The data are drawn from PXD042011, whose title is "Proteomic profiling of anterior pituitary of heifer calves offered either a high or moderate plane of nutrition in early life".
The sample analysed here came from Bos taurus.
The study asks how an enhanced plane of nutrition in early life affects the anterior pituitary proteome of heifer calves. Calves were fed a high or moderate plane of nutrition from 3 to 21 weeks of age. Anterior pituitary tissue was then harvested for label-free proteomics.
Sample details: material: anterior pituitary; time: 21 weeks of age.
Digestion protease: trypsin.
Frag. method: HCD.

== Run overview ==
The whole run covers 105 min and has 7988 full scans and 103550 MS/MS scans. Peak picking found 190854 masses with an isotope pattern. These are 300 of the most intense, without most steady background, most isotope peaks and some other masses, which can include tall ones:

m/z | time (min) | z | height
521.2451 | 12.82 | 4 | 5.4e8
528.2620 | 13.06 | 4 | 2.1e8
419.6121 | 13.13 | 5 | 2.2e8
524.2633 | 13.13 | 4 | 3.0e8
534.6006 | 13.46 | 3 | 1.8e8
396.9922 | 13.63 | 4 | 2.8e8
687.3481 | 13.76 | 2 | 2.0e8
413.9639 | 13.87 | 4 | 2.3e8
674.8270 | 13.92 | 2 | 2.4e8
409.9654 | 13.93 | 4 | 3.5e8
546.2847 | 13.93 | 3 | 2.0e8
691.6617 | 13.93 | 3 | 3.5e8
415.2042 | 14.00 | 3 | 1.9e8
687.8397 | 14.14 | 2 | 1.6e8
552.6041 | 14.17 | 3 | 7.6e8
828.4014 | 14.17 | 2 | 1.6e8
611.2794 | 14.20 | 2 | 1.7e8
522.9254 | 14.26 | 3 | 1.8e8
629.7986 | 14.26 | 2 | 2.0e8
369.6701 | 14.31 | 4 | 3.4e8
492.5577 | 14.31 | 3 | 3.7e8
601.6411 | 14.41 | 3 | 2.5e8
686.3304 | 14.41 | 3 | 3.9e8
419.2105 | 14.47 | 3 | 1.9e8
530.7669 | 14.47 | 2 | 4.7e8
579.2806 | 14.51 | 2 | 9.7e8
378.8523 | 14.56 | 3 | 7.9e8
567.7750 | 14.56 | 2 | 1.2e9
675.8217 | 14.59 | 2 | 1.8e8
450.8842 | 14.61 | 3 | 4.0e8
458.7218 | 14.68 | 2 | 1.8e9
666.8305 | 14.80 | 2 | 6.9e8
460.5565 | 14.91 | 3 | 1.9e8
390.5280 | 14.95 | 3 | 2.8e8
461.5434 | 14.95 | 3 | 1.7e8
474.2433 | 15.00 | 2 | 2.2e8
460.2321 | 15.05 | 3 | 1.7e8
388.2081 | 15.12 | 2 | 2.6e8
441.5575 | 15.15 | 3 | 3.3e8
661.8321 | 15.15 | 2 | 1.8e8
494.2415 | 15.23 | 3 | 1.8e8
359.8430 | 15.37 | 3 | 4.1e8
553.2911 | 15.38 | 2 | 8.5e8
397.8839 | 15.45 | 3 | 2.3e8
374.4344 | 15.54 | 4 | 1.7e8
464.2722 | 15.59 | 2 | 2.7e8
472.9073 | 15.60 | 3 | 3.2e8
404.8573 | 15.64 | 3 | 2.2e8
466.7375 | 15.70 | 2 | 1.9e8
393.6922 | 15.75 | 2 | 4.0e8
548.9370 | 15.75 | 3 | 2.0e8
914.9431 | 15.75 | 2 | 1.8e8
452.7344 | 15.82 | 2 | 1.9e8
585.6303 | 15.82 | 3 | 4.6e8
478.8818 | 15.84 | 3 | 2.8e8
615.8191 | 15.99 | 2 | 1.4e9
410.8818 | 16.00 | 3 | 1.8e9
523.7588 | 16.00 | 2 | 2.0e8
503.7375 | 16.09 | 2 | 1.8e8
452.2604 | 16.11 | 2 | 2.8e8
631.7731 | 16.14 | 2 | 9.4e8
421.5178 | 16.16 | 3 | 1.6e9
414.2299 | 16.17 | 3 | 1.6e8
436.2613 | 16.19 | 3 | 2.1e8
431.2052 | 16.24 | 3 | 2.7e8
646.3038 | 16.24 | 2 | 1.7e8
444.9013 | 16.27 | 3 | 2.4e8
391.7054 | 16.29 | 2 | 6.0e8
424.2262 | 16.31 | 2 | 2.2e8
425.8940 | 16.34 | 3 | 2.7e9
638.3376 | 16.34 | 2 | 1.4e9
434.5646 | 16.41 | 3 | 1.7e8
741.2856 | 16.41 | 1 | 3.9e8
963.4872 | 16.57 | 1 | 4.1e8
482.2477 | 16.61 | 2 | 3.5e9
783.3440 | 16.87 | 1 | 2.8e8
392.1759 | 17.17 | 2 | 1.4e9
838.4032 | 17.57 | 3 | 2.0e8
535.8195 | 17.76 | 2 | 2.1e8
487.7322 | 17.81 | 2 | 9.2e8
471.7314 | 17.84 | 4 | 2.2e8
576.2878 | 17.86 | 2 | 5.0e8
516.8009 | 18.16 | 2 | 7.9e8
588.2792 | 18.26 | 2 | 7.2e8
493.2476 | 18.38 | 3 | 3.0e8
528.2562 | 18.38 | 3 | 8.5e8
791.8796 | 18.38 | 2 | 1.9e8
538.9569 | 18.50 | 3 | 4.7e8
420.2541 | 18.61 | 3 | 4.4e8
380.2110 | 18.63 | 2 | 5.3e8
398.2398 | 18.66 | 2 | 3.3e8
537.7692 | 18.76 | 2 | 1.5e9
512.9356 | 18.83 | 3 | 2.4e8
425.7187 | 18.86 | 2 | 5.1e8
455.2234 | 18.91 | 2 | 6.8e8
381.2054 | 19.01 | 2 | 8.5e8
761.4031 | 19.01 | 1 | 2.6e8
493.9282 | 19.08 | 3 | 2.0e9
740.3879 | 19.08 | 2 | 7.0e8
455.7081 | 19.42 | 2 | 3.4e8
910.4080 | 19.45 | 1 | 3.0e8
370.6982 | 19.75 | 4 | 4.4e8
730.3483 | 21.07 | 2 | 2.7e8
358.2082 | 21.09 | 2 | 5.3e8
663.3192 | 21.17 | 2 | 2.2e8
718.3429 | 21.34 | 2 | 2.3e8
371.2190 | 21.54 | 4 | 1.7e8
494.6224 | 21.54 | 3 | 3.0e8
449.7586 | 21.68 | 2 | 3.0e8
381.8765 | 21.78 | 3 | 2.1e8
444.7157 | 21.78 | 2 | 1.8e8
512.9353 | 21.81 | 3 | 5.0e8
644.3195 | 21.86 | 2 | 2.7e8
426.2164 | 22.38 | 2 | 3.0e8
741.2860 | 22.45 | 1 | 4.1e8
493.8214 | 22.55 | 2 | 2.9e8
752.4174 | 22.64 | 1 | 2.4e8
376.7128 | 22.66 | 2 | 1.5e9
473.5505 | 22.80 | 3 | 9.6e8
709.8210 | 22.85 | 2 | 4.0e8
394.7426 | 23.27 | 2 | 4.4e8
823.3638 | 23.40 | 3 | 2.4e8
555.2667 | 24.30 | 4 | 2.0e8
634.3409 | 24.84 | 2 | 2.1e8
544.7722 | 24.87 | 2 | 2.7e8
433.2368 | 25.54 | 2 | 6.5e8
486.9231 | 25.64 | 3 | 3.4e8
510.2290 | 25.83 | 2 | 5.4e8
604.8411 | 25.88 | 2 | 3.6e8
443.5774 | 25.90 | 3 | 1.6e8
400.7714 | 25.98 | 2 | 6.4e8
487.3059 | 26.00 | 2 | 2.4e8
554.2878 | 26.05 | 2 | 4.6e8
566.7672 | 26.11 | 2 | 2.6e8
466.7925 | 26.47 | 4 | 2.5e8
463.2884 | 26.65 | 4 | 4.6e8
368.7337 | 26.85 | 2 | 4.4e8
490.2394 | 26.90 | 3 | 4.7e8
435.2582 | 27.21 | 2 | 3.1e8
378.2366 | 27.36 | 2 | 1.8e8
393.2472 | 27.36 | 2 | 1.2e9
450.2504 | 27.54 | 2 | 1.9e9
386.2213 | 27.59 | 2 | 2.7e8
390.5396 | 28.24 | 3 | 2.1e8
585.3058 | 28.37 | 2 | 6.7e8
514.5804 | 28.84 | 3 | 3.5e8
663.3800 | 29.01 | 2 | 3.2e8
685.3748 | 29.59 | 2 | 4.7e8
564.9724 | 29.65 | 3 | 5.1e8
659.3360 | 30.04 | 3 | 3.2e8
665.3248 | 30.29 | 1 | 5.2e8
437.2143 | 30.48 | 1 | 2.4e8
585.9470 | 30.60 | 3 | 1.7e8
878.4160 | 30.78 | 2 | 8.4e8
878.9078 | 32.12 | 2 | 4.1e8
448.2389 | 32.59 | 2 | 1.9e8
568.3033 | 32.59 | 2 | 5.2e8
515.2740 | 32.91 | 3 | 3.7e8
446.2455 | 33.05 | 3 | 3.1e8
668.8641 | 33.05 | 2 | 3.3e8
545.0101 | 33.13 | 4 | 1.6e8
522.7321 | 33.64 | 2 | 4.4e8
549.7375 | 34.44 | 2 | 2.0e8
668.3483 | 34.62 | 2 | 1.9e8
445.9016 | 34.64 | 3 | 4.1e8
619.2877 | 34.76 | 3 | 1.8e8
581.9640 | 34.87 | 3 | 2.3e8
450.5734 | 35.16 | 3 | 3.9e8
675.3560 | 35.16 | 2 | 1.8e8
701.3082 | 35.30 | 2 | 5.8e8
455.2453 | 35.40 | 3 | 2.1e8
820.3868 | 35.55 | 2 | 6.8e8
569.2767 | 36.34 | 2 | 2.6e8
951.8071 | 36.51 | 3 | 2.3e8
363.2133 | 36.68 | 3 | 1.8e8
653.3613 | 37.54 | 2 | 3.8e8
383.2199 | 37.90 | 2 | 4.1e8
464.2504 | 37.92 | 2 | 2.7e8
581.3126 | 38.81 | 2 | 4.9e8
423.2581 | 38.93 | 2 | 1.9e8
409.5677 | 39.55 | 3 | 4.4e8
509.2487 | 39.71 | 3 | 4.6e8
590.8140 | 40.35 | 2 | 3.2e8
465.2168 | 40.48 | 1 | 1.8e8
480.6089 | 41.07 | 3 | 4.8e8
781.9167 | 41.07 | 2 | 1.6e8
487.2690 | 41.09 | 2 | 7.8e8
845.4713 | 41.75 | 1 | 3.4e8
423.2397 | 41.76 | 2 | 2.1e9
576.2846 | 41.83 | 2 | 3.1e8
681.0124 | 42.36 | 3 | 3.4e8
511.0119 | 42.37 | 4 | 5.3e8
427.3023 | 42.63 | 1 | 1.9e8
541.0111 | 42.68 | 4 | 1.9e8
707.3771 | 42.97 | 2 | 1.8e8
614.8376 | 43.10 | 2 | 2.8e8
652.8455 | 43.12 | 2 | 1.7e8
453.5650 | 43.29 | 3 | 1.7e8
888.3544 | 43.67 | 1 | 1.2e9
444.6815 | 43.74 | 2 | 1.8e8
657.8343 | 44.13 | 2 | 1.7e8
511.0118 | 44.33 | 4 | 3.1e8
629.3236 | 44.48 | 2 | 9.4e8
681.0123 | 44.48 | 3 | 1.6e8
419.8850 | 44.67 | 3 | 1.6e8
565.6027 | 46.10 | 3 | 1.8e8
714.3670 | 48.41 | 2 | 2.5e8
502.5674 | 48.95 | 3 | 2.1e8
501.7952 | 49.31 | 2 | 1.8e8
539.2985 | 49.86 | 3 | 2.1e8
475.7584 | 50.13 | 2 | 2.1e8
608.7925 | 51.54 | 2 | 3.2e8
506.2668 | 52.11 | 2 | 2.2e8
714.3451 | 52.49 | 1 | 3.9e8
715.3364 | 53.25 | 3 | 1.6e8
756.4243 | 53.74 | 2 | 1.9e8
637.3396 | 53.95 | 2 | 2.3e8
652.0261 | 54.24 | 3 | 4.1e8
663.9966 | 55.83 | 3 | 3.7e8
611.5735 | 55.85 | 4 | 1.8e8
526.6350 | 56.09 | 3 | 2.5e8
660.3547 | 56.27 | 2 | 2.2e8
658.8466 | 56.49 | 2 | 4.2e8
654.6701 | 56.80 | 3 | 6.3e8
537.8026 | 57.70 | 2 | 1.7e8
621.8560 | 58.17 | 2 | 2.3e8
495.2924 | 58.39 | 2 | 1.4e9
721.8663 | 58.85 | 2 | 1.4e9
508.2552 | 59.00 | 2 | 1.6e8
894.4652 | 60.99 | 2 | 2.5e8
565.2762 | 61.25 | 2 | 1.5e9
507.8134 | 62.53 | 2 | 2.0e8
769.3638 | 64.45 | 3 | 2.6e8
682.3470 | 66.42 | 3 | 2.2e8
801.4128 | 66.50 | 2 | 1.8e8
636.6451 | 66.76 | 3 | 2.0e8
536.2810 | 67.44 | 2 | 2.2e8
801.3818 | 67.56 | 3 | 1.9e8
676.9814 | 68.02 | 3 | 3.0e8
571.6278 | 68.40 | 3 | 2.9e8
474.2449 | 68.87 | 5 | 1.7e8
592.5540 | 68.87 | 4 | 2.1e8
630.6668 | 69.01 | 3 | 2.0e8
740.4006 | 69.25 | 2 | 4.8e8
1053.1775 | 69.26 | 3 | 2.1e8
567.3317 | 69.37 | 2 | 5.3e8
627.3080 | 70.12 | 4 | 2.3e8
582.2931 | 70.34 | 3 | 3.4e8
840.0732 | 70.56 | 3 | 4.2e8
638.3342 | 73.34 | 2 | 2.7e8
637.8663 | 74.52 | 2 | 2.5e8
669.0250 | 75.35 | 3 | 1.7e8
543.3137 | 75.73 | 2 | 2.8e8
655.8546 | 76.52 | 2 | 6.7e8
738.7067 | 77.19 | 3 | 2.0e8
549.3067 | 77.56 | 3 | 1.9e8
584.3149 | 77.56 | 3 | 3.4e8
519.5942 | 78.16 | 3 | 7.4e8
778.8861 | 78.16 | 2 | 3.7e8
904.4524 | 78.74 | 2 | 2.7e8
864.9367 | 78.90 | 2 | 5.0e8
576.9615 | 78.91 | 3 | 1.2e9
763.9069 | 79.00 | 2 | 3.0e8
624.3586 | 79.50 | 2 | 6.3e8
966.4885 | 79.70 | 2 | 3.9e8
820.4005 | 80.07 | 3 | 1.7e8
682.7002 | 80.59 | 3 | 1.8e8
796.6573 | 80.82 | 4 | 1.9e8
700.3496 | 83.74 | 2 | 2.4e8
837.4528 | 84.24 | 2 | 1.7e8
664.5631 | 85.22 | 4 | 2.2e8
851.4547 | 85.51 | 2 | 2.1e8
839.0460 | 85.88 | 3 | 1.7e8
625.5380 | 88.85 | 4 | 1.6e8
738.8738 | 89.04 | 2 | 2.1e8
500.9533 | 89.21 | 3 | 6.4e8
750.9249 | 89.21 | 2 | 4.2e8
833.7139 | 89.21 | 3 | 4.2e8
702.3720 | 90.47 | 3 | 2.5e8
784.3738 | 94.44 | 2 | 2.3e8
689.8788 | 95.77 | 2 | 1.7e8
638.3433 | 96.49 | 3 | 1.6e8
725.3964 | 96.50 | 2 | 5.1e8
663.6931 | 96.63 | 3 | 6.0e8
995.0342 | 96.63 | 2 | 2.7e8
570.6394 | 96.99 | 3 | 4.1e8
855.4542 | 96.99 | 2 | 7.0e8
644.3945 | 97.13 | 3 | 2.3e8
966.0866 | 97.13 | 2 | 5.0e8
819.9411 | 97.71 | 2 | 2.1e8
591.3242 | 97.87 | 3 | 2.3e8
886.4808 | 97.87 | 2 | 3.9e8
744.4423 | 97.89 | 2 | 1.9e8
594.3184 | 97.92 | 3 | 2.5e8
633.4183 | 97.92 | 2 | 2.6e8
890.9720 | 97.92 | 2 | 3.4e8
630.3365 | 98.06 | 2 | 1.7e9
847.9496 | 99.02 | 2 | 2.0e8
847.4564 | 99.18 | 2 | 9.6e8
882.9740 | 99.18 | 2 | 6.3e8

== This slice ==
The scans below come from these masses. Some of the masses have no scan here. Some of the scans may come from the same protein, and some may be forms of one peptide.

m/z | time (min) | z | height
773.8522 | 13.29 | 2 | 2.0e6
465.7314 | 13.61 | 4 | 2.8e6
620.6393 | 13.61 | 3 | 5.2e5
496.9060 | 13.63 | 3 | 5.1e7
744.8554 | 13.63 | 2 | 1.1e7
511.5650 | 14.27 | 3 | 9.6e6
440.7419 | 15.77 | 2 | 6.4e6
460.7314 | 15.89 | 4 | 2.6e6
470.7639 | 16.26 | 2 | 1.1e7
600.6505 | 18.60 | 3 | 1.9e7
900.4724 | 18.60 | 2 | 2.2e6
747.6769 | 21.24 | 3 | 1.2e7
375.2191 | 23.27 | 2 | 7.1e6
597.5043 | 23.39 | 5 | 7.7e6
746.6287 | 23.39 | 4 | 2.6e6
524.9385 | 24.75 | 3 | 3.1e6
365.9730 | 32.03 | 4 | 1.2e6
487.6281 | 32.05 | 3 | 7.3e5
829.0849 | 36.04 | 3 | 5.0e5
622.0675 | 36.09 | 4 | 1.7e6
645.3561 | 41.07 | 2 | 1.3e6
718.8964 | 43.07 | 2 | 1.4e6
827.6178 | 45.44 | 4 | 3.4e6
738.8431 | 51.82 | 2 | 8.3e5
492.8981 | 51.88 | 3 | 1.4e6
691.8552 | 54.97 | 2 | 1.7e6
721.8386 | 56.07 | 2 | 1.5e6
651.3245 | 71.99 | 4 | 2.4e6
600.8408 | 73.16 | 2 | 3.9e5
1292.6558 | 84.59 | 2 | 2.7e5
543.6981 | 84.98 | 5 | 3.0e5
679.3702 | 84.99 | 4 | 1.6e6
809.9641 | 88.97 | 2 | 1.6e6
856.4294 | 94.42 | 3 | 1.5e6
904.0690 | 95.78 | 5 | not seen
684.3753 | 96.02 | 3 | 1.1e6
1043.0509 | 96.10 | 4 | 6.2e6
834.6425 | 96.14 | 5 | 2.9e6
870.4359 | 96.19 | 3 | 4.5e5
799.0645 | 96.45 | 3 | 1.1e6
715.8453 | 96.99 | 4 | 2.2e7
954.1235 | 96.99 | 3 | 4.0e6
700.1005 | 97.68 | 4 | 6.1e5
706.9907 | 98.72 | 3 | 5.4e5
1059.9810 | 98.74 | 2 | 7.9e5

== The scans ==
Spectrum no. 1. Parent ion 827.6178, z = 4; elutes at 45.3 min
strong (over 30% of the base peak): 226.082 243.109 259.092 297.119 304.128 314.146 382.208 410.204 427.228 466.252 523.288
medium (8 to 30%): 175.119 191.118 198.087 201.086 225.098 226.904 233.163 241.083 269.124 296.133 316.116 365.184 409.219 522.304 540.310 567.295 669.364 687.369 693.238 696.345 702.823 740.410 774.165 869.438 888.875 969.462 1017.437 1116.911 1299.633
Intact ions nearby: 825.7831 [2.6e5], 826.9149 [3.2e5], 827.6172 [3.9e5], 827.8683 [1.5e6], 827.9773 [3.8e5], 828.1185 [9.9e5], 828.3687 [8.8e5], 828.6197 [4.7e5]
Leading candidate: QNALLFAEEEEGEAGAEDKRS[+79.9663]QEETPGHR
How sure: 65%
Assignments:
b4-NH3	410.20
b3-NH3	297.12
b3	314.15
b5-NH3	523.29
b2	243.11
b4	427.23
y4	466.25
int(EE)	259.09
b2-NH3	226.08
b5-H2O	522.30
y1	175.12
b6-H2O	669.36
int(EE-H2O)	241.08
int(AE)	201.09
b2-H2O	225.10
y18++	1017.44
y15++	888.88
b4-H2O	409.22
b7-H2O	740.41
b3-H2O	296.13
y5	567.30
y11++	702.82
b5	540.31
y6	696.35
int(EEG)	316.12
b8-H2O	869.44

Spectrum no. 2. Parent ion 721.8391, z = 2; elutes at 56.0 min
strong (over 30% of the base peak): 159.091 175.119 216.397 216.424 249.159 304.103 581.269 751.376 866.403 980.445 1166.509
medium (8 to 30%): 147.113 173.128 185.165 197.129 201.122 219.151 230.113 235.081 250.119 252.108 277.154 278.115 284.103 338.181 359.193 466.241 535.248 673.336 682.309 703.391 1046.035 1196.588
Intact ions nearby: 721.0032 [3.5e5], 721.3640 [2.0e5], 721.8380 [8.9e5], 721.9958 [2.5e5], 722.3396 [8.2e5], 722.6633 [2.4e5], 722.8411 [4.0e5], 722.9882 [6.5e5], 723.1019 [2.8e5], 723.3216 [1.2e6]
Leading candidate: IYWNDGLDQYR
How sure: 99%
Assignments:
imm. W	159.09
a2	249.16
y8	980.45
y6	751.38
y1	175.12
y4	581.27
y7	866.40
y3	466.24
y2	338.18
b2	277.15

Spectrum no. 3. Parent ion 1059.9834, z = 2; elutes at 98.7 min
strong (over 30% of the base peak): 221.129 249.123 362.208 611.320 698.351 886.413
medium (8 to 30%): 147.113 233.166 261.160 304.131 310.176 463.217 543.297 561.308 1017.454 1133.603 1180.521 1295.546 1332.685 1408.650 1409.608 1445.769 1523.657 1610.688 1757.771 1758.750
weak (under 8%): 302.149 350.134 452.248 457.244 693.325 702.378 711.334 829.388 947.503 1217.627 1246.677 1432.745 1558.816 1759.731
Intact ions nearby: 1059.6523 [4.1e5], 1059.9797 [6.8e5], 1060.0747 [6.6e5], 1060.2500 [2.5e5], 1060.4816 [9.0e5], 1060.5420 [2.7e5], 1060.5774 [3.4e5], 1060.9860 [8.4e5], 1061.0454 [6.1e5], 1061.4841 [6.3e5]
Leading candidate: TFIFSDLDYMGMSPGFYK
How sure: 99%
Assignments:
b2	249.12
y5	611.32
a2	221.13
y8	886.41
y6	698.35
b3	362.21
y11	1295.55
y9	1017.45
y10	1180.52
y14	1610.69
y2	310.18
y15	1757.77
int(FI)	261.16
int(FI-CO)	233.17
y13	1523.66
y1	147.11
int(IFSD)	463.22
y7	829.39
int(PGF)	302.15
int(FSD)	350.13
b6	711.33
y3	457.24
b6-H2O	693.33

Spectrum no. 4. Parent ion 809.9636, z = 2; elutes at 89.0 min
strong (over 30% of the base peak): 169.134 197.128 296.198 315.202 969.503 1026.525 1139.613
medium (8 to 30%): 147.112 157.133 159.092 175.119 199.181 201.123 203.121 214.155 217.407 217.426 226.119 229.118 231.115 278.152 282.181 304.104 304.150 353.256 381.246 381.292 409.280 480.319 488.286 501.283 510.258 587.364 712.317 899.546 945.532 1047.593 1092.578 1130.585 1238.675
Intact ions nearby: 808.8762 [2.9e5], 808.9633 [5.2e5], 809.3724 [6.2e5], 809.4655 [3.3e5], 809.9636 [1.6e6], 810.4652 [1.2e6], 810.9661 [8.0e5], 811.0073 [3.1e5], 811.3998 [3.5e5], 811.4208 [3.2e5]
Leading candidate: LAPVVLGPEELWPAK
How sure: 99%
Assignments:
int(PV)	197.13
y9	1026.53
int(PVV)	296.20
int(PV-CO)	169.13
y3	315.20
y10	1139.61
y8	969.50
y11	1238.68
int(PVVL)	409.28
b5	480.32
y1	147.11
y4	501.28
b3	282.18
a2	157.13
b4	381.25
imm. W	159.09
y2-NH3	201.12
a4	353.26

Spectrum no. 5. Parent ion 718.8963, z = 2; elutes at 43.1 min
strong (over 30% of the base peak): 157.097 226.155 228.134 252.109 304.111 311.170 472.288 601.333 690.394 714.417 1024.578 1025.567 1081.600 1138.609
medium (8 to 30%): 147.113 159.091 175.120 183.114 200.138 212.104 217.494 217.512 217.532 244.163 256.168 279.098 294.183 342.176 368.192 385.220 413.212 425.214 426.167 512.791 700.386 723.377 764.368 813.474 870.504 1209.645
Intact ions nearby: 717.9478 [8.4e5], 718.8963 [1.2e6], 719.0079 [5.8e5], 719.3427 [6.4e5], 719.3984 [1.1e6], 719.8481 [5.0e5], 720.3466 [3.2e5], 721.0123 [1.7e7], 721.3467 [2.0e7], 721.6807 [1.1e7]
Leading candidate: GVAAGGPGGVLEPVTR
How sure: 99%
Assignments:
b3	228.13
y10	1024.58
y4	472.29
y12	1138.61
y6	714.42
y15++	690.39
b2	157.10
y5	601.33
y11	1081.60
int(PGGV)	311.17
y1	175.12
y8	870.50
y10++	512.79
b6	413.21
a6	385.22
y7	813.47
b10	723.38
y13	1209.65
a3	200.14
int(GGP)	212.10

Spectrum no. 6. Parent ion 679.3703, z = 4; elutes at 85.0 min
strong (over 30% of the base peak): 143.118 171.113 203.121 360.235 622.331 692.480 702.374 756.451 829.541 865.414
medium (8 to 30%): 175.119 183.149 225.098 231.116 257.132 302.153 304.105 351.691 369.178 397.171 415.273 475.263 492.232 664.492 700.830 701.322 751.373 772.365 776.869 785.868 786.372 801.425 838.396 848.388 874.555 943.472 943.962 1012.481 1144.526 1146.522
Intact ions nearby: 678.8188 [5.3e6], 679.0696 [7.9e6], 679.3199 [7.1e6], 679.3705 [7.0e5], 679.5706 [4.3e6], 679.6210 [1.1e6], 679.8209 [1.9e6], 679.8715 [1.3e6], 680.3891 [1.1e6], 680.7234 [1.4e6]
Leading candidate: RPVLLLHPLGGWTKDDDVPLMWR
How sure: 90%
Assignments:
y5	702.37
b7	829.54
b6	692.48
y1	175.12
y9	1146.52
y5++	351.69
b7++	415.27
y12-H2O++	772.37
y14++	838.40
y16++	943.47

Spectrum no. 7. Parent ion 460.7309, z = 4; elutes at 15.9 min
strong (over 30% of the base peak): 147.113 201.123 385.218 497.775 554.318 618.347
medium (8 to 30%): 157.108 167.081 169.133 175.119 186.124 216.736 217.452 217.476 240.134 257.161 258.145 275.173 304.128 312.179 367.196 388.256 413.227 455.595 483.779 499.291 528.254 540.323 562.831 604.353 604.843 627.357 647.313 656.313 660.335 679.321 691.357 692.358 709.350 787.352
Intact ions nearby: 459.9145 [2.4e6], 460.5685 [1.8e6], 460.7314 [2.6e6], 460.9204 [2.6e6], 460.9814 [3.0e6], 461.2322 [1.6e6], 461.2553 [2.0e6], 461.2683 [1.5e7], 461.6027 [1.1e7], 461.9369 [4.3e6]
Leading candidate: NPVHNGHALLMQDTHR
How sure: 90%
Assignments:
y1	175.12
y4	528.25
y3	413.23
y5	656.31
y2	312.18
y1-H2O	157.11
y6	787.35

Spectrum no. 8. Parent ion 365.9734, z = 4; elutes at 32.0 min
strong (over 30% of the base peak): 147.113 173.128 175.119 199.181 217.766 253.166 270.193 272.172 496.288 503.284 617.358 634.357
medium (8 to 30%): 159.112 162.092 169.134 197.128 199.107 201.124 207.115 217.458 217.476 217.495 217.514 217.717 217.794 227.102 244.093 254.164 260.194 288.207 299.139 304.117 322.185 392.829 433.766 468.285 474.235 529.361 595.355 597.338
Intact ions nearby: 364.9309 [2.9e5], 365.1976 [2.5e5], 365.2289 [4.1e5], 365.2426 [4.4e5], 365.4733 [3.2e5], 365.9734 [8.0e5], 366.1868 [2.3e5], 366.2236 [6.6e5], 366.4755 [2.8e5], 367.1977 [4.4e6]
Leading candidate: LRPEVLRPEVPR
How sure: 99%
Assignments:
b2-NH3	253.17
y1	175.12
b2	270.19
b4	496.29
y2	272.17
y7++	433.77
y5	597.34
b5	595.36
y2-H2O	254.16

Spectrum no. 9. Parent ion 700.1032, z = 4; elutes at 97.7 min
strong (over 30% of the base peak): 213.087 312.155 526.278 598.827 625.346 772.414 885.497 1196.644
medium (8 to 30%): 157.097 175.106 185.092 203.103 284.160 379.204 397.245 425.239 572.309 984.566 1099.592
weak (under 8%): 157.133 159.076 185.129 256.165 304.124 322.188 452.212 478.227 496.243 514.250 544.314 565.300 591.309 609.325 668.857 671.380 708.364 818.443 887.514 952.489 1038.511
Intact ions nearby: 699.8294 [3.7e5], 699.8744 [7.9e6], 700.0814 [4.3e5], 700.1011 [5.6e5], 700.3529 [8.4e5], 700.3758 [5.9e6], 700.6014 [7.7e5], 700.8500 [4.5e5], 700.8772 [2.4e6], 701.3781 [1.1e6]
Leading candidate: IHEGASLPFFEVFVDAPLHVC[+57.0215]EQR
How sure: 60%
Assignments:
b7	708.36
b9	952.49
y8	1038.51
Another precursor seems to contribute: TTPDVIFVFGFR (2+), giving b2 203.10, y2 322.19, b5 514.25, y4 526.28, y5 625.35, y6 772.41, y7 885.50, y8 984.57, y9 1099.59, y10 1196.64

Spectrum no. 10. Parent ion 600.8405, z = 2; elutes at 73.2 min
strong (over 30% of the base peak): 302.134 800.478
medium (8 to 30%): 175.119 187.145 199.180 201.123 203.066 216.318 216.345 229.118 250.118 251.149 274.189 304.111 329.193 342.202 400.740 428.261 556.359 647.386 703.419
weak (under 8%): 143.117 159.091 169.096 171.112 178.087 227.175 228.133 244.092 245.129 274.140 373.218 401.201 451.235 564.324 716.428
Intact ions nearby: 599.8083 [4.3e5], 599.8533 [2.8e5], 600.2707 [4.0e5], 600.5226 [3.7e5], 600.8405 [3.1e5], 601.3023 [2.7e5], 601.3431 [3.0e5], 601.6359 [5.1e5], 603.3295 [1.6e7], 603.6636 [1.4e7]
Leading candidate: SDVVPFKVPGR
How sure: 99%
Assignments:
y7	800.48
b3	302.13
y1	175.12
y3	329.19
b2	203.07
y5	556.36
y4	428.26
y6	703.42
y7++	400.74
a3	274.14
b4	401.20
int(PF)	245.13

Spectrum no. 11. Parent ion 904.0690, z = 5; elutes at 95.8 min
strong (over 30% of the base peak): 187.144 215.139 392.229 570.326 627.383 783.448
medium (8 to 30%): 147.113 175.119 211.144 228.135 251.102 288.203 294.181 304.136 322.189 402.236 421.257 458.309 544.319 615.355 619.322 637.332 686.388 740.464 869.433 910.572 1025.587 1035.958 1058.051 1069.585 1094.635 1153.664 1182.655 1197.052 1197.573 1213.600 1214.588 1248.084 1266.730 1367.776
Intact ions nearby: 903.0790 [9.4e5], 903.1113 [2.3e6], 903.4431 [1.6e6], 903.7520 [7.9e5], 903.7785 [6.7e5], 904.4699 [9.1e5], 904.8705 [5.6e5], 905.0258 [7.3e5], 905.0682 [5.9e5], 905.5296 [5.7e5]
Leading candidate: LAHVSEPSTC[+57.0215]VYALTFETPLVC[+57.0215]HPHSLLVYPTLPAALQQR
How sure: 60%
Assignments:
y7	783.45
y7++	392.23
y10	1094.64
y5	615.36
y1	175.12
b6	637.33
y6	686.39
y4	544.32
b4	421.26
b3	322.19
b6-H2O	619.32
Another precursor seems to contribute: VQTLTLQDGLIPLEIR (2+), giving b2 228.14, y2 288.20, y5 627.38, y6 740.46, y8 910.57, b10 1069.59, y10 1153.66

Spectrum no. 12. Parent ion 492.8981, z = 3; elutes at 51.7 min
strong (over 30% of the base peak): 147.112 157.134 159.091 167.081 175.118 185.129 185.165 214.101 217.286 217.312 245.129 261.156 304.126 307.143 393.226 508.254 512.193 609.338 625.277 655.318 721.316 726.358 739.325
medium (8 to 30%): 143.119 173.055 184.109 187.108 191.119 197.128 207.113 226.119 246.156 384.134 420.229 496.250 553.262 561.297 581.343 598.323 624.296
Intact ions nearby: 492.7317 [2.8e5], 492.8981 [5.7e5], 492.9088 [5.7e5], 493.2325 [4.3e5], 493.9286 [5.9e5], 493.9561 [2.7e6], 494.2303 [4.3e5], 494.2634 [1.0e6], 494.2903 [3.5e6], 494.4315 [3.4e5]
Leading candidate: DMHQILDAYENK
How sure: 99%
Assignments:
b4	512.19
b5	625.28
y6	739.33
y6-H2O	721.32
y1	147.11
y2	261.16
y4	553.26
y5	624.30
b3	384.13

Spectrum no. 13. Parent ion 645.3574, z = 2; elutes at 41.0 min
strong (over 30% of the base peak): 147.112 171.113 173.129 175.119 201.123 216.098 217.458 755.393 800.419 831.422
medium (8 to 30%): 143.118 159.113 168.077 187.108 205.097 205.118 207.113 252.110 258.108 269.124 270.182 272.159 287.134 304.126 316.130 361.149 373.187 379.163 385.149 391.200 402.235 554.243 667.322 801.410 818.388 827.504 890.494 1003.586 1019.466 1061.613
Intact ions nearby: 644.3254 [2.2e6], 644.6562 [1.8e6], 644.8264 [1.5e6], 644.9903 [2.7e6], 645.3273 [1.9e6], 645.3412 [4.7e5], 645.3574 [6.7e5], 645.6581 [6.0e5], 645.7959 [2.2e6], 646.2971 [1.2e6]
Leading candidate: NTAIASVSQLASK
How sure: 90%
Assignments:
b2	216.10
y1	147.11
y9	890.49
b3	287.13
y10	1003.59
b3-H2O	269.12

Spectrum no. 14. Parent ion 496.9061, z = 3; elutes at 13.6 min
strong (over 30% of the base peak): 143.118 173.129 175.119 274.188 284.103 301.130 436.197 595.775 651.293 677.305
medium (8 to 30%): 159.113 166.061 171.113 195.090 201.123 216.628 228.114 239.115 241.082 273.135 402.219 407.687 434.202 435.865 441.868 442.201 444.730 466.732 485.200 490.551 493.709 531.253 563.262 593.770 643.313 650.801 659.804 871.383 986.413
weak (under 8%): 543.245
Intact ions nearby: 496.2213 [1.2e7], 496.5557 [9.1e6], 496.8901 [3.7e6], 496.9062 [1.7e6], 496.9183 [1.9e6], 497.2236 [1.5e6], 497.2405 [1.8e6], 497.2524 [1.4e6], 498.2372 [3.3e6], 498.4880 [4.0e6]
Leading candidate: GLQEEEGGGRETAR
How sure: 90%
Assignments:
a2	143.12
y11++	595.78
y1	175.12
y12-NH3++	651.29
y12++	659.80
y10++	531.25
y9++	466.73
b2	171.11
y12-H2O++	650.80

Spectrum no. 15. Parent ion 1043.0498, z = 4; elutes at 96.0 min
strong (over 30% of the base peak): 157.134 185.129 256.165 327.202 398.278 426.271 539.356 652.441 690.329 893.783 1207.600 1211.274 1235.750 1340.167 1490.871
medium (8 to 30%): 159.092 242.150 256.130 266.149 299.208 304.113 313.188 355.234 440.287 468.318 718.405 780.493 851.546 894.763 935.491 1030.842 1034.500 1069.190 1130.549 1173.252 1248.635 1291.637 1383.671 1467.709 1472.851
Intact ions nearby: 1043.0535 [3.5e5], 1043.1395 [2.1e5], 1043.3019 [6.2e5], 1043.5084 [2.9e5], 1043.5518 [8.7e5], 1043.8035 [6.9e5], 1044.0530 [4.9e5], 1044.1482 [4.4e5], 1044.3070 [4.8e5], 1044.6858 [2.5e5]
Leading candidate: ALAAVLLQALDRPASPPAPGGSQQRPEEETAESLLTETVR
How sure: 90%
Assignments:
b6	539.36
b15	1490.87
b5	426.27
b4	327.20
y25+++	893.78
b3	256.17
b12	1235.75
b2	185.13
b7	652.44
y22++	1207.60
y25++	1340.17
a2	157.13
a5	398.28
y35+++	1248.64
y24++	1291.64
b9	851.55
int(LQA)	313.19
int(LLQ)	355.23
b8	780.49
y6	718.41
y33+++	1173.25
int(LQ)	242.15
a4	299.21
y20++	1130.55
int(PPA)	266.15
y28++	1467.71
y30+++	1069.19
int(PAS)	256.13
y29+++	1030.84
b15-H2O	1472.85
y26++	1383.67

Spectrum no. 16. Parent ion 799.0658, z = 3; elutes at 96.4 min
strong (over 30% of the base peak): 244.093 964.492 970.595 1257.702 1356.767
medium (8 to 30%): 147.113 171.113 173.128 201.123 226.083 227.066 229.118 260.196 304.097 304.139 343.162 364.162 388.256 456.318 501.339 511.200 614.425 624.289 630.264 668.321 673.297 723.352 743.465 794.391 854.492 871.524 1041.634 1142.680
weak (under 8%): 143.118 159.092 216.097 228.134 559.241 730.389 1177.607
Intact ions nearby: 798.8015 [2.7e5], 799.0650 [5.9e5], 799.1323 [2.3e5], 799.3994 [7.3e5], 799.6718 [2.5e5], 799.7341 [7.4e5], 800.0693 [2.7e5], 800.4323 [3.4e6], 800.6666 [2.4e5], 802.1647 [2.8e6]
Leading candidate: VEPGSTC[+57.0215]AVFGLGGVGLAVIM[+15.9949]GC[+57.0215]K
How sure: 90%
Assignments:
y9	964.49
a2	201.12
y7	794.39
int(PGST)	343.16
b2	229.12
y5	624.29
y6	723.35
y1	147.11
y4	511.20
y3	364.16
int(GLG)	228.13
y7-CH4SO	730.39
y12	1177.61

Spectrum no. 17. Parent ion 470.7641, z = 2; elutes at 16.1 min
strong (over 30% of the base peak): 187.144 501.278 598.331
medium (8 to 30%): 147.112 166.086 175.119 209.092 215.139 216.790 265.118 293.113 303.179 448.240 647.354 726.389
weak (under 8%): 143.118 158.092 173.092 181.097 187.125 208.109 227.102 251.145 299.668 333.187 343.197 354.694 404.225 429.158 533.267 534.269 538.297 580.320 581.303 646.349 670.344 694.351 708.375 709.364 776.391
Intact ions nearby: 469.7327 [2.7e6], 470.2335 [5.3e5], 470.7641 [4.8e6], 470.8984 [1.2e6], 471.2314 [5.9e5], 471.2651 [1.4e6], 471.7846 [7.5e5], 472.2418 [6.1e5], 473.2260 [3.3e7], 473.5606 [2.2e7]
Leading candidate: TLQPPAASR
How sure: 99%
Assignments:
y6	598.33
a2	187.14
y5	501.28
y1	175.12
b2	215.14
y7	726.39
y7-NH3	709.36
y4	404.23
y6++	299.67
b3	343.20
y6-NH3	581.30
y6-H2O	580.32
y7-H2O++	354.69
y1-NH3	158.09
y5++	251.15
y3	333.19
y7-H2O	708.38

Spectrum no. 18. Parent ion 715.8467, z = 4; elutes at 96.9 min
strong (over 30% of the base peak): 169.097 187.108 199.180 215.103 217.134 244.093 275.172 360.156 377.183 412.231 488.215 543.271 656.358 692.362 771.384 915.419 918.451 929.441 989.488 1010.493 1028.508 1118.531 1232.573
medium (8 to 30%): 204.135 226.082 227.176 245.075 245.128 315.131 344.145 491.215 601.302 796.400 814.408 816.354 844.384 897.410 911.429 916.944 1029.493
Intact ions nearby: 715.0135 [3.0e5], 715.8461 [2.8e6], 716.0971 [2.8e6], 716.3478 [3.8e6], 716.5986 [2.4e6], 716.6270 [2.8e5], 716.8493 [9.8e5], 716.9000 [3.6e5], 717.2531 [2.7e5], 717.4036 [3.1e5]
Leading candidate: VDEFVTHSLPFDQINEAFDLMHAGK
How sure: 99%
Assignments:
b2	215.10
y8	918.45
y11	1232.57
int(DQ)	244.09
y9	989.49
int(PFD)	360.16
a2	187.11
y4	412.23
int(PFDQ)	488.22
y7	771.38
y6	656.36
b8	915.42
b9	1028.51
b9-H2O	1010.49
y3	275.17
y5	543.27
y10	1118.53
int(PF-CO)	217.13
b3	344.15
int(DE)	245.08
b8-H2O	897.41
y2	204.14
int(PFDQI)	601.30
y16++	916.94
int(PF)	245.13
int(NEA)	315.13
b4	491.22

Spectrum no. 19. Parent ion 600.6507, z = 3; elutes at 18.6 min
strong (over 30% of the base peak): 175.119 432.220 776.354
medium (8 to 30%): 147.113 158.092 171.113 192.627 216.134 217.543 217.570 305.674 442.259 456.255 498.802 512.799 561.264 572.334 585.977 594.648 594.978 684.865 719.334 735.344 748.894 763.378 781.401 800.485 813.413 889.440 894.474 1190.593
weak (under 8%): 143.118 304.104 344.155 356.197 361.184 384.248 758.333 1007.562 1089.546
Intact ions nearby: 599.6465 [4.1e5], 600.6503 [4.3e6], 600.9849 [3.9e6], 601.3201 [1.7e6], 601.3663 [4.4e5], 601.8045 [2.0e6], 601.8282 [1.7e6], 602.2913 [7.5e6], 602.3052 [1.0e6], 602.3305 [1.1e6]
Leading candidate: ARRPETSLLGGTEAGER
How sure: 99%
Assignments:
y8	776.35
y1	175.12
y4	432.22
y9	889.44
b8-NH3	894.47
b13++	684.87
b16++	813.41
y7	719.33
b7-NH3	781.40
b9++	512.80
b5++	305.67
b8++	456.26
parent-NH3+++	594.98
b15++	748.89
y1-NH3	158.09
y5	561.26
int(LG)	171.11
b3++	192.63
parent-H2O+++	594.65
y12	1190.59
b6++	356.20
y3-NH3	344.16
y3	361.18
y11	1089.55
b9-NH3	1007.56
int(LG-CO)	143.12
b3	384.25
y8-H2O	758.33

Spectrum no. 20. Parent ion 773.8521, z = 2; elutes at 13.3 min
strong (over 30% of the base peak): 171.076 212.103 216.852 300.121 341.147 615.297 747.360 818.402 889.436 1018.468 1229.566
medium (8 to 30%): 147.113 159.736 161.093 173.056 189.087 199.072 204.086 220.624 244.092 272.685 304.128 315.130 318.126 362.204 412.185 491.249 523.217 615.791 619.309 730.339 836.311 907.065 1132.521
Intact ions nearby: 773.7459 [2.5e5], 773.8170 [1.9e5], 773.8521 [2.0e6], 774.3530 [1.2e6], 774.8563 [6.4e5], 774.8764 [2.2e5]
Leading candidate: TSEPNEAAQQEGGTK
How sure: 99%
Assignments:
y12	1229.57
y8	818.40
b2-H2O	171.08
y9	889.44
y12++	615.30
int(PN)	212.10
b3-H2O	300.12
y7	747.36
int(EPN)	341.15
y10	1018.47
y4	362.20
y5	491.25
y11	1132.52
int(PNEA)	412.19
y6	619.31
b2	189.09
int(NEA)	315.13
a2	161.09
y7-NH3	730.34
y1	147.11
b3	318.13
int(NE)	244.09

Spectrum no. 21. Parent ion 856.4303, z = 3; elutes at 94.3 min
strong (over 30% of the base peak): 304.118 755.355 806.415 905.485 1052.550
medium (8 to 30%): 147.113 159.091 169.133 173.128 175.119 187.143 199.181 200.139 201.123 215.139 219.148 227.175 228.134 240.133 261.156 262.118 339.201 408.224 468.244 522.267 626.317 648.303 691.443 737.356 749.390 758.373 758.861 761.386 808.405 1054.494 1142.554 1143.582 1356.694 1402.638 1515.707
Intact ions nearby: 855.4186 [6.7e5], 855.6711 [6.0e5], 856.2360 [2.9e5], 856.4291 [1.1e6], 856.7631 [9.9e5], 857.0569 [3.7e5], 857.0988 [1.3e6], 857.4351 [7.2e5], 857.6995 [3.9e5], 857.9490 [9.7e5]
Leading candidate: [-17.0265]-QKVEGTEPTTSFNLFVGNLNFNK
How sure: 99%
Assignments:
y7	806.42
y8	905.49
y9	1052.55
b7	755.36
y4	522.27
b13	1402.64
b10	1054.49
y2	261.16
y6	749.39
b7-H2O	737.36
int(FN)	262.12
int(NL-CO)	200.14
b2	240.13
int(NL)	228.13
y3	408.22
b4	468.24
b14++	758.37
y1	147.11
b3	339.20
b6	626.32
b14	1515.71

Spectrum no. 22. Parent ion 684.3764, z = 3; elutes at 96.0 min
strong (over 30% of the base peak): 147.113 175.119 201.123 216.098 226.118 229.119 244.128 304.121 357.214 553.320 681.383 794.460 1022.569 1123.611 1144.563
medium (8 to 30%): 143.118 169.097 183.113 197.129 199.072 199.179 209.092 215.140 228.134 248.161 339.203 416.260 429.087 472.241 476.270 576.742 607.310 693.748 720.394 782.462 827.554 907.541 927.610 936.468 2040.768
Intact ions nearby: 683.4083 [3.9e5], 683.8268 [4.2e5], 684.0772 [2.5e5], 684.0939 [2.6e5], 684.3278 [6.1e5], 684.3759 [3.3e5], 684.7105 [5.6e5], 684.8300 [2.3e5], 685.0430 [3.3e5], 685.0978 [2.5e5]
Leading candidate: DKLDLETLTDILQHQIR
How sure: 99%
Assignments:
b2-H2O	226.12
y6	794.46
y4	553.32
y5	681.38
y1	175.12
int(LD-CO)	201.12
b10	1144.56
y9	1123.61
b2	244.13
int(LD)	229.12
b3	357.21
y8	1022.57
y3	416.26
int(TL)	215.14
y7	907.54
b3-H2O	339.20
b4	472.24
int(TL-H2O)	197.13

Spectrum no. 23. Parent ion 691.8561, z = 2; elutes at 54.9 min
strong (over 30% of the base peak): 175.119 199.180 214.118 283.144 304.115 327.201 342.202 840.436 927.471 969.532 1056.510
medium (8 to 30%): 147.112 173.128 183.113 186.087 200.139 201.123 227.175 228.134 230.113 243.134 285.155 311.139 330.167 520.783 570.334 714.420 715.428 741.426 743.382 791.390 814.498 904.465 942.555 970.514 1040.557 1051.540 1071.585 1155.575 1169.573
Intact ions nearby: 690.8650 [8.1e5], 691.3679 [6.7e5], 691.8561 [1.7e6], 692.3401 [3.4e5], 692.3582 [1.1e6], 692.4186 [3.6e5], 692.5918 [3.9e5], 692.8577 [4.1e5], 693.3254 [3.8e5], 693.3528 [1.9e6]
Leading candidate: VNLESPGPERVW
How sure: 90%
Assignments:
y7	840.44
b2	214.12
y8	927.47
y9	1056.51
b3	327.20
y6	743.38
int(LES)	330.17

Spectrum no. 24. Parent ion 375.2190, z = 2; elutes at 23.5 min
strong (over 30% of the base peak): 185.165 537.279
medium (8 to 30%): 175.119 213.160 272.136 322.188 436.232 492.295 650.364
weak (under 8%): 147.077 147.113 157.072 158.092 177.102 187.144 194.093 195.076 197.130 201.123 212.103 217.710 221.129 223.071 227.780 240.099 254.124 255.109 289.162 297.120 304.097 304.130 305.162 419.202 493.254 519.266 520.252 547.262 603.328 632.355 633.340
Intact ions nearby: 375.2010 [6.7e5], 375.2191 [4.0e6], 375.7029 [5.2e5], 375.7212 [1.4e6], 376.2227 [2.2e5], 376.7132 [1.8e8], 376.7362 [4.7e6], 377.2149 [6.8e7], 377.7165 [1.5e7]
Leading candidate: VISAGFR
How sure: 95%
Assignments:
y5	537.28
a2	185.17
y1	175.12
y6	650.36
b2	213.16
y2	322.19
y5-NH3	520.25
y6-H2O	632.36
y1-NH3	158.09
y2-NH3	305.16
y6-NH3	633.34
y5-H2O	519.27
int(IS)	201.12

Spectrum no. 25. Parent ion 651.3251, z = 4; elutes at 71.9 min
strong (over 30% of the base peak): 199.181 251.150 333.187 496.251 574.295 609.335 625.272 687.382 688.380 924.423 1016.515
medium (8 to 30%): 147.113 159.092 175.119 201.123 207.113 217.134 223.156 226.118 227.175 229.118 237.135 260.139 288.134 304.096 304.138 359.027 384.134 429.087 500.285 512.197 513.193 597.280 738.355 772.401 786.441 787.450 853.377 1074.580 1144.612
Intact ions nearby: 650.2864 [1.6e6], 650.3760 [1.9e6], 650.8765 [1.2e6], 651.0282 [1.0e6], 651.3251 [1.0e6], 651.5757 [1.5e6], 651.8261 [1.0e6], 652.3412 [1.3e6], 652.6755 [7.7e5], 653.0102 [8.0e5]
Against scan 12, this peptide measures about 1125.60 Da heavier. The peaks in common include scan 12's b3, b4 and b5.
Leading candidate: DMHQILDAYENKKPFYLYTGR
How sure: 99%
Assignments:
y4	496.25
y5	609.34
y8	1016.52
b5	625.27
int(IL-CO)	199.18
y3	333.19
b8	924.42
int(IL)	227.18
b4	512.20
b7	853.38
y1	175.12
b3	384.13
y6	772.40
b5-H2O++	304.14
int(LD)	229.12
int(LD-CO)	201.12
b6	738.36
int(ENKK)	500.29
a5	597.28
y9	1144.61

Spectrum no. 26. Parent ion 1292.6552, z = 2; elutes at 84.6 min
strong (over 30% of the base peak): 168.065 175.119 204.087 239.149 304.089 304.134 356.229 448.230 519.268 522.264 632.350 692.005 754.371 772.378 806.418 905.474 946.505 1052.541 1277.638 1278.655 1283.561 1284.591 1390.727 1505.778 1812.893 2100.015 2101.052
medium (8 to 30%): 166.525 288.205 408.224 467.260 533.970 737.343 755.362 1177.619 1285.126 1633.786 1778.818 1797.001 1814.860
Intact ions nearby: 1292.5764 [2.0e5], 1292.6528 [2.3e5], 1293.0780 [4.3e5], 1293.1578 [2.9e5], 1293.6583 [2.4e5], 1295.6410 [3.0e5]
Against scan 21, this peptide measures about 17.03 Da heavier. Shared peaks include that scan's y3, y4, y7, y8 and y9. Moved by the same mass: that scan's b3 to 356.23, b7 to 772.38.
Leading candidate: QKVEGTEPTTSFNLFVGNLNFNK
How sure: 90%
Assignments:
y7	806.42
y16	1812.89
b3	356.23
y8	905.47
y4	522.26
b7-H2O	754.37
b7	772.38
y19	2100.02
b2-H2O	239.15
y9	1052.54
y3	408.22
b7-NH3	755.36
b4-H2O	467.26

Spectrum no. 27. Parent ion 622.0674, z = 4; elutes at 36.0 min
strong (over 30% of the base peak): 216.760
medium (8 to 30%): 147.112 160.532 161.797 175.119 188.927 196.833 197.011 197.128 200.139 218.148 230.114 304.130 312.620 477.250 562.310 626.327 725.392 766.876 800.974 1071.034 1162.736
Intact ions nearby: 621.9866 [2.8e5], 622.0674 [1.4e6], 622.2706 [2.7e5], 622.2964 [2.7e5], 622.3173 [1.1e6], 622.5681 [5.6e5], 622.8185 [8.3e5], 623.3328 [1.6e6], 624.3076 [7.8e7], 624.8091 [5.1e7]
Leading candidate: VPGRDTVTQDNGIRPSSLDQMAK
How sure: 90%
Assignments:
y1	147.11
b2	197.13
b6	626.33
b7	725.39
y2-H2O	200.14
y4	477.25
y2	218.15

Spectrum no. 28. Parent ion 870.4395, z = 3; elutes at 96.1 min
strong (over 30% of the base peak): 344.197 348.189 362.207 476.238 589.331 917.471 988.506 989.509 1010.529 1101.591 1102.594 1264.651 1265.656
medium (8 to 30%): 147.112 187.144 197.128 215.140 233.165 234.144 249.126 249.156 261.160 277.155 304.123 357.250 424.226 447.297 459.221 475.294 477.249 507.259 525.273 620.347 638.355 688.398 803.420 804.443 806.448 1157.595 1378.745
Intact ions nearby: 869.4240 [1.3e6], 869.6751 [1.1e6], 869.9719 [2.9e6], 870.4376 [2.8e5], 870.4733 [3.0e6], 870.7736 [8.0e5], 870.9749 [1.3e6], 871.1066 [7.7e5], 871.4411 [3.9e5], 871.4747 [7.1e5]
Leading candidate: SKPFAFGNSSATGSLFGFSFNTPLK
How sure: 90%
Assignments:
y9	1010.53
y10	1157.60
y7	806.45
y1	147.11
y3	357.25

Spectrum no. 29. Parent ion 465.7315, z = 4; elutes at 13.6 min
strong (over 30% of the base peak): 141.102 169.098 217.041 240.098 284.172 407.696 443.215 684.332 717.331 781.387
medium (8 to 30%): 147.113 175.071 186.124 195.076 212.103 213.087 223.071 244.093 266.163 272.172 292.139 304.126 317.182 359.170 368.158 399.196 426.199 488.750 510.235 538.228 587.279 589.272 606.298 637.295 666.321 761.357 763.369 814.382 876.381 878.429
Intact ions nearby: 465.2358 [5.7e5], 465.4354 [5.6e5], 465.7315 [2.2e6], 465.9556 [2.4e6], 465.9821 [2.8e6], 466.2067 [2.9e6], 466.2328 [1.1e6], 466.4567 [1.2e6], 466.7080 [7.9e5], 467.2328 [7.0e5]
Leading candidate: APPGHPEAQPPPPSSEHK
How sure: 90%
Assignments:
y6	684.33
a2	141.10
y2	284.17
y7	781.39
b9++	443.22
b2	169.10
y2-H2O	266.16
y1	147.11
int(SS)	175.07
int(PEAQ)	426.20
y6-H2O	666.32
int(PGHPEA)	589.27
y5	587.28
int(PGH)	292.14
y7-H2O	763.37
int(PSSEH)	538.23

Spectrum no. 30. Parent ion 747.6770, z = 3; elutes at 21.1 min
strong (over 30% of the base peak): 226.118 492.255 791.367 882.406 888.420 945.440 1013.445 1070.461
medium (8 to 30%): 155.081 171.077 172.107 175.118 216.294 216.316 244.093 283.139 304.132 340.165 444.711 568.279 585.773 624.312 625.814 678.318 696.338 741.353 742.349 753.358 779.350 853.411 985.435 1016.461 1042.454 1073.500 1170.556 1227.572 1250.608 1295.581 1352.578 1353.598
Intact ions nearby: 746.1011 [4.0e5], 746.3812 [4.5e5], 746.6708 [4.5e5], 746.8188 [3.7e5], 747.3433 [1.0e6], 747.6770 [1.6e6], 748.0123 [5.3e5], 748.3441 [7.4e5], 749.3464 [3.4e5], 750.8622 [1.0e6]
Leading candidate: no reliable match

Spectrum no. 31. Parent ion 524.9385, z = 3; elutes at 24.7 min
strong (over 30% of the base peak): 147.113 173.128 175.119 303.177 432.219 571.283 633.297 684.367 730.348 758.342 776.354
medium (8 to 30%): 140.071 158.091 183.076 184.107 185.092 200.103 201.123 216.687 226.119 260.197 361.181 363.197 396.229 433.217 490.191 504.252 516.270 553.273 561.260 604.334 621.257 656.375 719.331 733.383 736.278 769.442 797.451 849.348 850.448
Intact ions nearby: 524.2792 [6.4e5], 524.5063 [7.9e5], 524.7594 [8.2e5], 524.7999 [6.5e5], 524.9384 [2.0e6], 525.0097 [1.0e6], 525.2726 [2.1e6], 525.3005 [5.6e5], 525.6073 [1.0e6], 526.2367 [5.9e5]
Against scan 19, this peptide measures about 227.14 Da lighter. Shared peaks include scan 19's y1, y3, y4, y5, y7 and y8.
Leading candidate: RPETSLLGGTEAGER
How sure: 99%
Assignments:
b6	684.37
y8	776.35
y1	175.12
y4	432.22
b5	571.28
int(SL-CO)	173.13
y8-H2O	758.34
a6	656.38
y5	561.26
b7	797.45
y7	719.33
y3	361.18
b5-H2O	553.27
y1-NH3	158.09
int(SL)	201.12

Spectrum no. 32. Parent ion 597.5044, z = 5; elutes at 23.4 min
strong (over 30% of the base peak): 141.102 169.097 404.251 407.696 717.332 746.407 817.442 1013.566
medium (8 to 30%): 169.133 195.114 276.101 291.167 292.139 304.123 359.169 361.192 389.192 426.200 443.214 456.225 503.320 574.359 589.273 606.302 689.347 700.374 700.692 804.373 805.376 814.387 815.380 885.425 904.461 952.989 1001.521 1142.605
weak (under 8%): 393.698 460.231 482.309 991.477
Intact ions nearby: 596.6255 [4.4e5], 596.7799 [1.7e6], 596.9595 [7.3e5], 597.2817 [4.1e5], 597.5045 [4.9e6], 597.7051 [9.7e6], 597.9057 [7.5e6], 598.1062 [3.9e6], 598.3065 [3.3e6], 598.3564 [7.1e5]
Leading candidate: APPGHPEAQPPPPSSEHKEPVAGDAVLGSK
How sure: 85%
Assignments:
a2	141.10
b2	169.10
y9	817.44
y11	1013.57
y4	404.25
y8	746.41
y3	291.17
y19++	952.99
b9++	443.21
y6	574.36
y18++	904.46
b9	885.43
int(PEAQ)	426.20
int(PGH)	292.14
y5	503.32
int(PPGH)	389.19
y20++	1001.52
int(PGHPEA)	589.27
int(PP)	195.11
y12	1142.61
b5	460.23

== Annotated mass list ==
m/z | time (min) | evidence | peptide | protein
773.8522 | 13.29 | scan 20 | TSEPNEAAQQEGGTK | GNPTG
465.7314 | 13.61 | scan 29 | APPGHPEAQPPPPSSEHK | VGF
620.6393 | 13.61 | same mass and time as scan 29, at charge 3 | APPGHPEAQPPPPSSEHK | VGF
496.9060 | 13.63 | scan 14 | GLQEEEGGGRETAR | VGF
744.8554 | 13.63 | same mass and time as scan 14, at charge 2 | GLQEEEGGGRETAR | VGF
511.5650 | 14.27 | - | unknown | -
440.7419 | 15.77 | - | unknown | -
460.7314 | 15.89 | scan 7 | NPVHNGHALLMQDTHR | PAPSS1
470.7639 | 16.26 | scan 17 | TLQPPAASR | a variant or close relative of VGF
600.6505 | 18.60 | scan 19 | ARRPETSLLGGTEAGER | VGF
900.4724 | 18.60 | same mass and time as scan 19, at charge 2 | ARRPETSLLGGTEAGER | VGF
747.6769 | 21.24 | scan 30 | unknown | -
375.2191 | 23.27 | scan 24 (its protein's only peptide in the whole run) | VISAGFR | TMEM156 (rests on one peptide)
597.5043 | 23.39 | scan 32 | APPGHPEAQPPPPSSEHKEPVAGDAVLGSK | VGF
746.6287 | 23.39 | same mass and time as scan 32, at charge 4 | APPGHPEAQPPPPSSEHKEPVAGDAVLGSK | VGF
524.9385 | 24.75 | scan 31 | RPETSLLGGTEAGER | VGF
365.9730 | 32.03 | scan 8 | LRPEVLRPEVPR | CASP9
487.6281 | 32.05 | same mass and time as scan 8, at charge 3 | LRPEVLRPEVPR | CASP9
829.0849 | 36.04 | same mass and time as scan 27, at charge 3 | VPGRDTVTQDNGIRPSSLDQMAK | HADHB
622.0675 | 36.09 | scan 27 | VPGRDTVTQDNGIRPSSLDQMAK | HADHB
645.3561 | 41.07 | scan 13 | NTAIASVSQLASK | CDKN2AIP
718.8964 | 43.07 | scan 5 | GVAAGGPGGVLEPVTR | PKP3
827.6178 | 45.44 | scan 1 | QNALLFAEEEEGEAGAEDKRS[+79.9663]QEETPGHR (uncertain) | a variant or close relative of VGF, if the peptide is right
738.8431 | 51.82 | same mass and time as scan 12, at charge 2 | DMHQILDAYENK | WARS1
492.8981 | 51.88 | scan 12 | DMHQILDAYENK | WARS1
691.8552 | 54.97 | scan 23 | VNLESPGPERVW | VGF
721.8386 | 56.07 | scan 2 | IYWNDGLDQYR | PAPSS1
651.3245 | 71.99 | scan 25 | DMHQILDAYENKKPFYLYTGR | WARS1
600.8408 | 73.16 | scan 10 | SDVVPFKVPGR | HADHB
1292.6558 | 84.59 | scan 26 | QKVEGTEPTTSFNLFVGNLNFNK | NCL
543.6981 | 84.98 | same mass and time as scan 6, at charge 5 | RPVLLLHPLGGWTKDDDVPLMWR | PAPSS1
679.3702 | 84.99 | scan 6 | RPVLLLHPLGGWTKDDDVPLMWR | PAPSS1
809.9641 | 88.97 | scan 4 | LAPVVLGPEELWPAK | CASP9
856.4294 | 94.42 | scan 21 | [-17.0265]-QKVEGTEPTTSFNLFVGNLNFNK | NCL
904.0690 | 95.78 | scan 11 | LAHVSEPSTC[+57.0215]VYALTFETPLVC[+57.0215]HPHSLLVYPTLPAALQQR (uncertain) | GNPTG, if the peptide is right
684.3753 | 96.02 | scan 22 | DKLDLETLTDILQHQIR | NAT1
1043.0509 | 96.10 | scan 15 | ALAAVLLQALDRPASPPAPGGSQQRPEEETAESLLTETVR | VGF
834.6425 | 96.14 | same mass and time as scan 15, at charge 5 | ALAAVLLQALDRPASPPAPGGSQQRPEEETAESLLTETVR | VGF
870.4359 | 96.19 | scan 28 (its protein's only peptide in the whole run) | SKPFAFGNSSATGSLFGFSFNTPLK | RANBP2 (rests on one peptide)
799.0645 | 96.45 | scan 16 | VEPGSTC[+57.0215]AVFGLGGVGLAVIM[+15.9949]GC[+57.0215]K | ADH5
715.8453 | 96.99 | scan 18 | VDEFVTHSLPFDQINEAFDLMHAGK | ADH5
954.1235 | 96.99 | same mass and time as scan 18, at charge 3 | VDEFVTHSLPFDQINEAFDLMHAGK | ADH5
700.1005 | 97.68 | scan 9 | IHEGASLPFFEVFVDAPLHVC[+57.0215]EQR (uncertain) | PAPSS1, if the peptide is right
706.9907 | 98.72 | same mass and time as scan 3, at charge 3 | TFIFSDLDYMGMSPGFYK | WARS1
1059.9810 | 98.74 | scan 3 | TFIFSDLDYMGMSPGFYK | WARS1

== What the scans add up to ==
- Scans 2, 6 and 7: 3 peptides of Bifunctional 3'-phosphoadenosine 5'-phosphosulfate synthase 1 (PAPSS1, A0A3Q1MH62). These scans cover residues 399-409, 434-449 and 458-480 of its 636 residues. Scan 9 may belong here too.
- Scans 3, 12 and 25: 3 peptides of Tryptophan--tRNA ligase, cytoplasmic (WARS1, P17248). These scans cover residues 147-167 and 237-254 of its 476 residues.
- Scans 4 and 8: 2 peptides of Caspase-9 (CASP9, E1BNU2). These scans cover residues 109-135 of its 423 residues.
- Scans 10 and 27: 2 peptides of Trifunctional enzyme subunit beta, mitochondrial (HADHB, O46629). These scans cover residues 263-292 of its 475 residues.
- Scans 14, 15, 17, 19, 23, 29, 31 and 32: 8 peptides of Neurosecretory protein VGF (VGF, P86435) or of its close relatives. Scan 1 may belong here too.
- Scans 16 and 18: 2 peptides of Alcohol dehydrogenase class-3 (ADH5, Q3ZC42). These scans cover residues 189-212 and 342-366 of its 374 residues.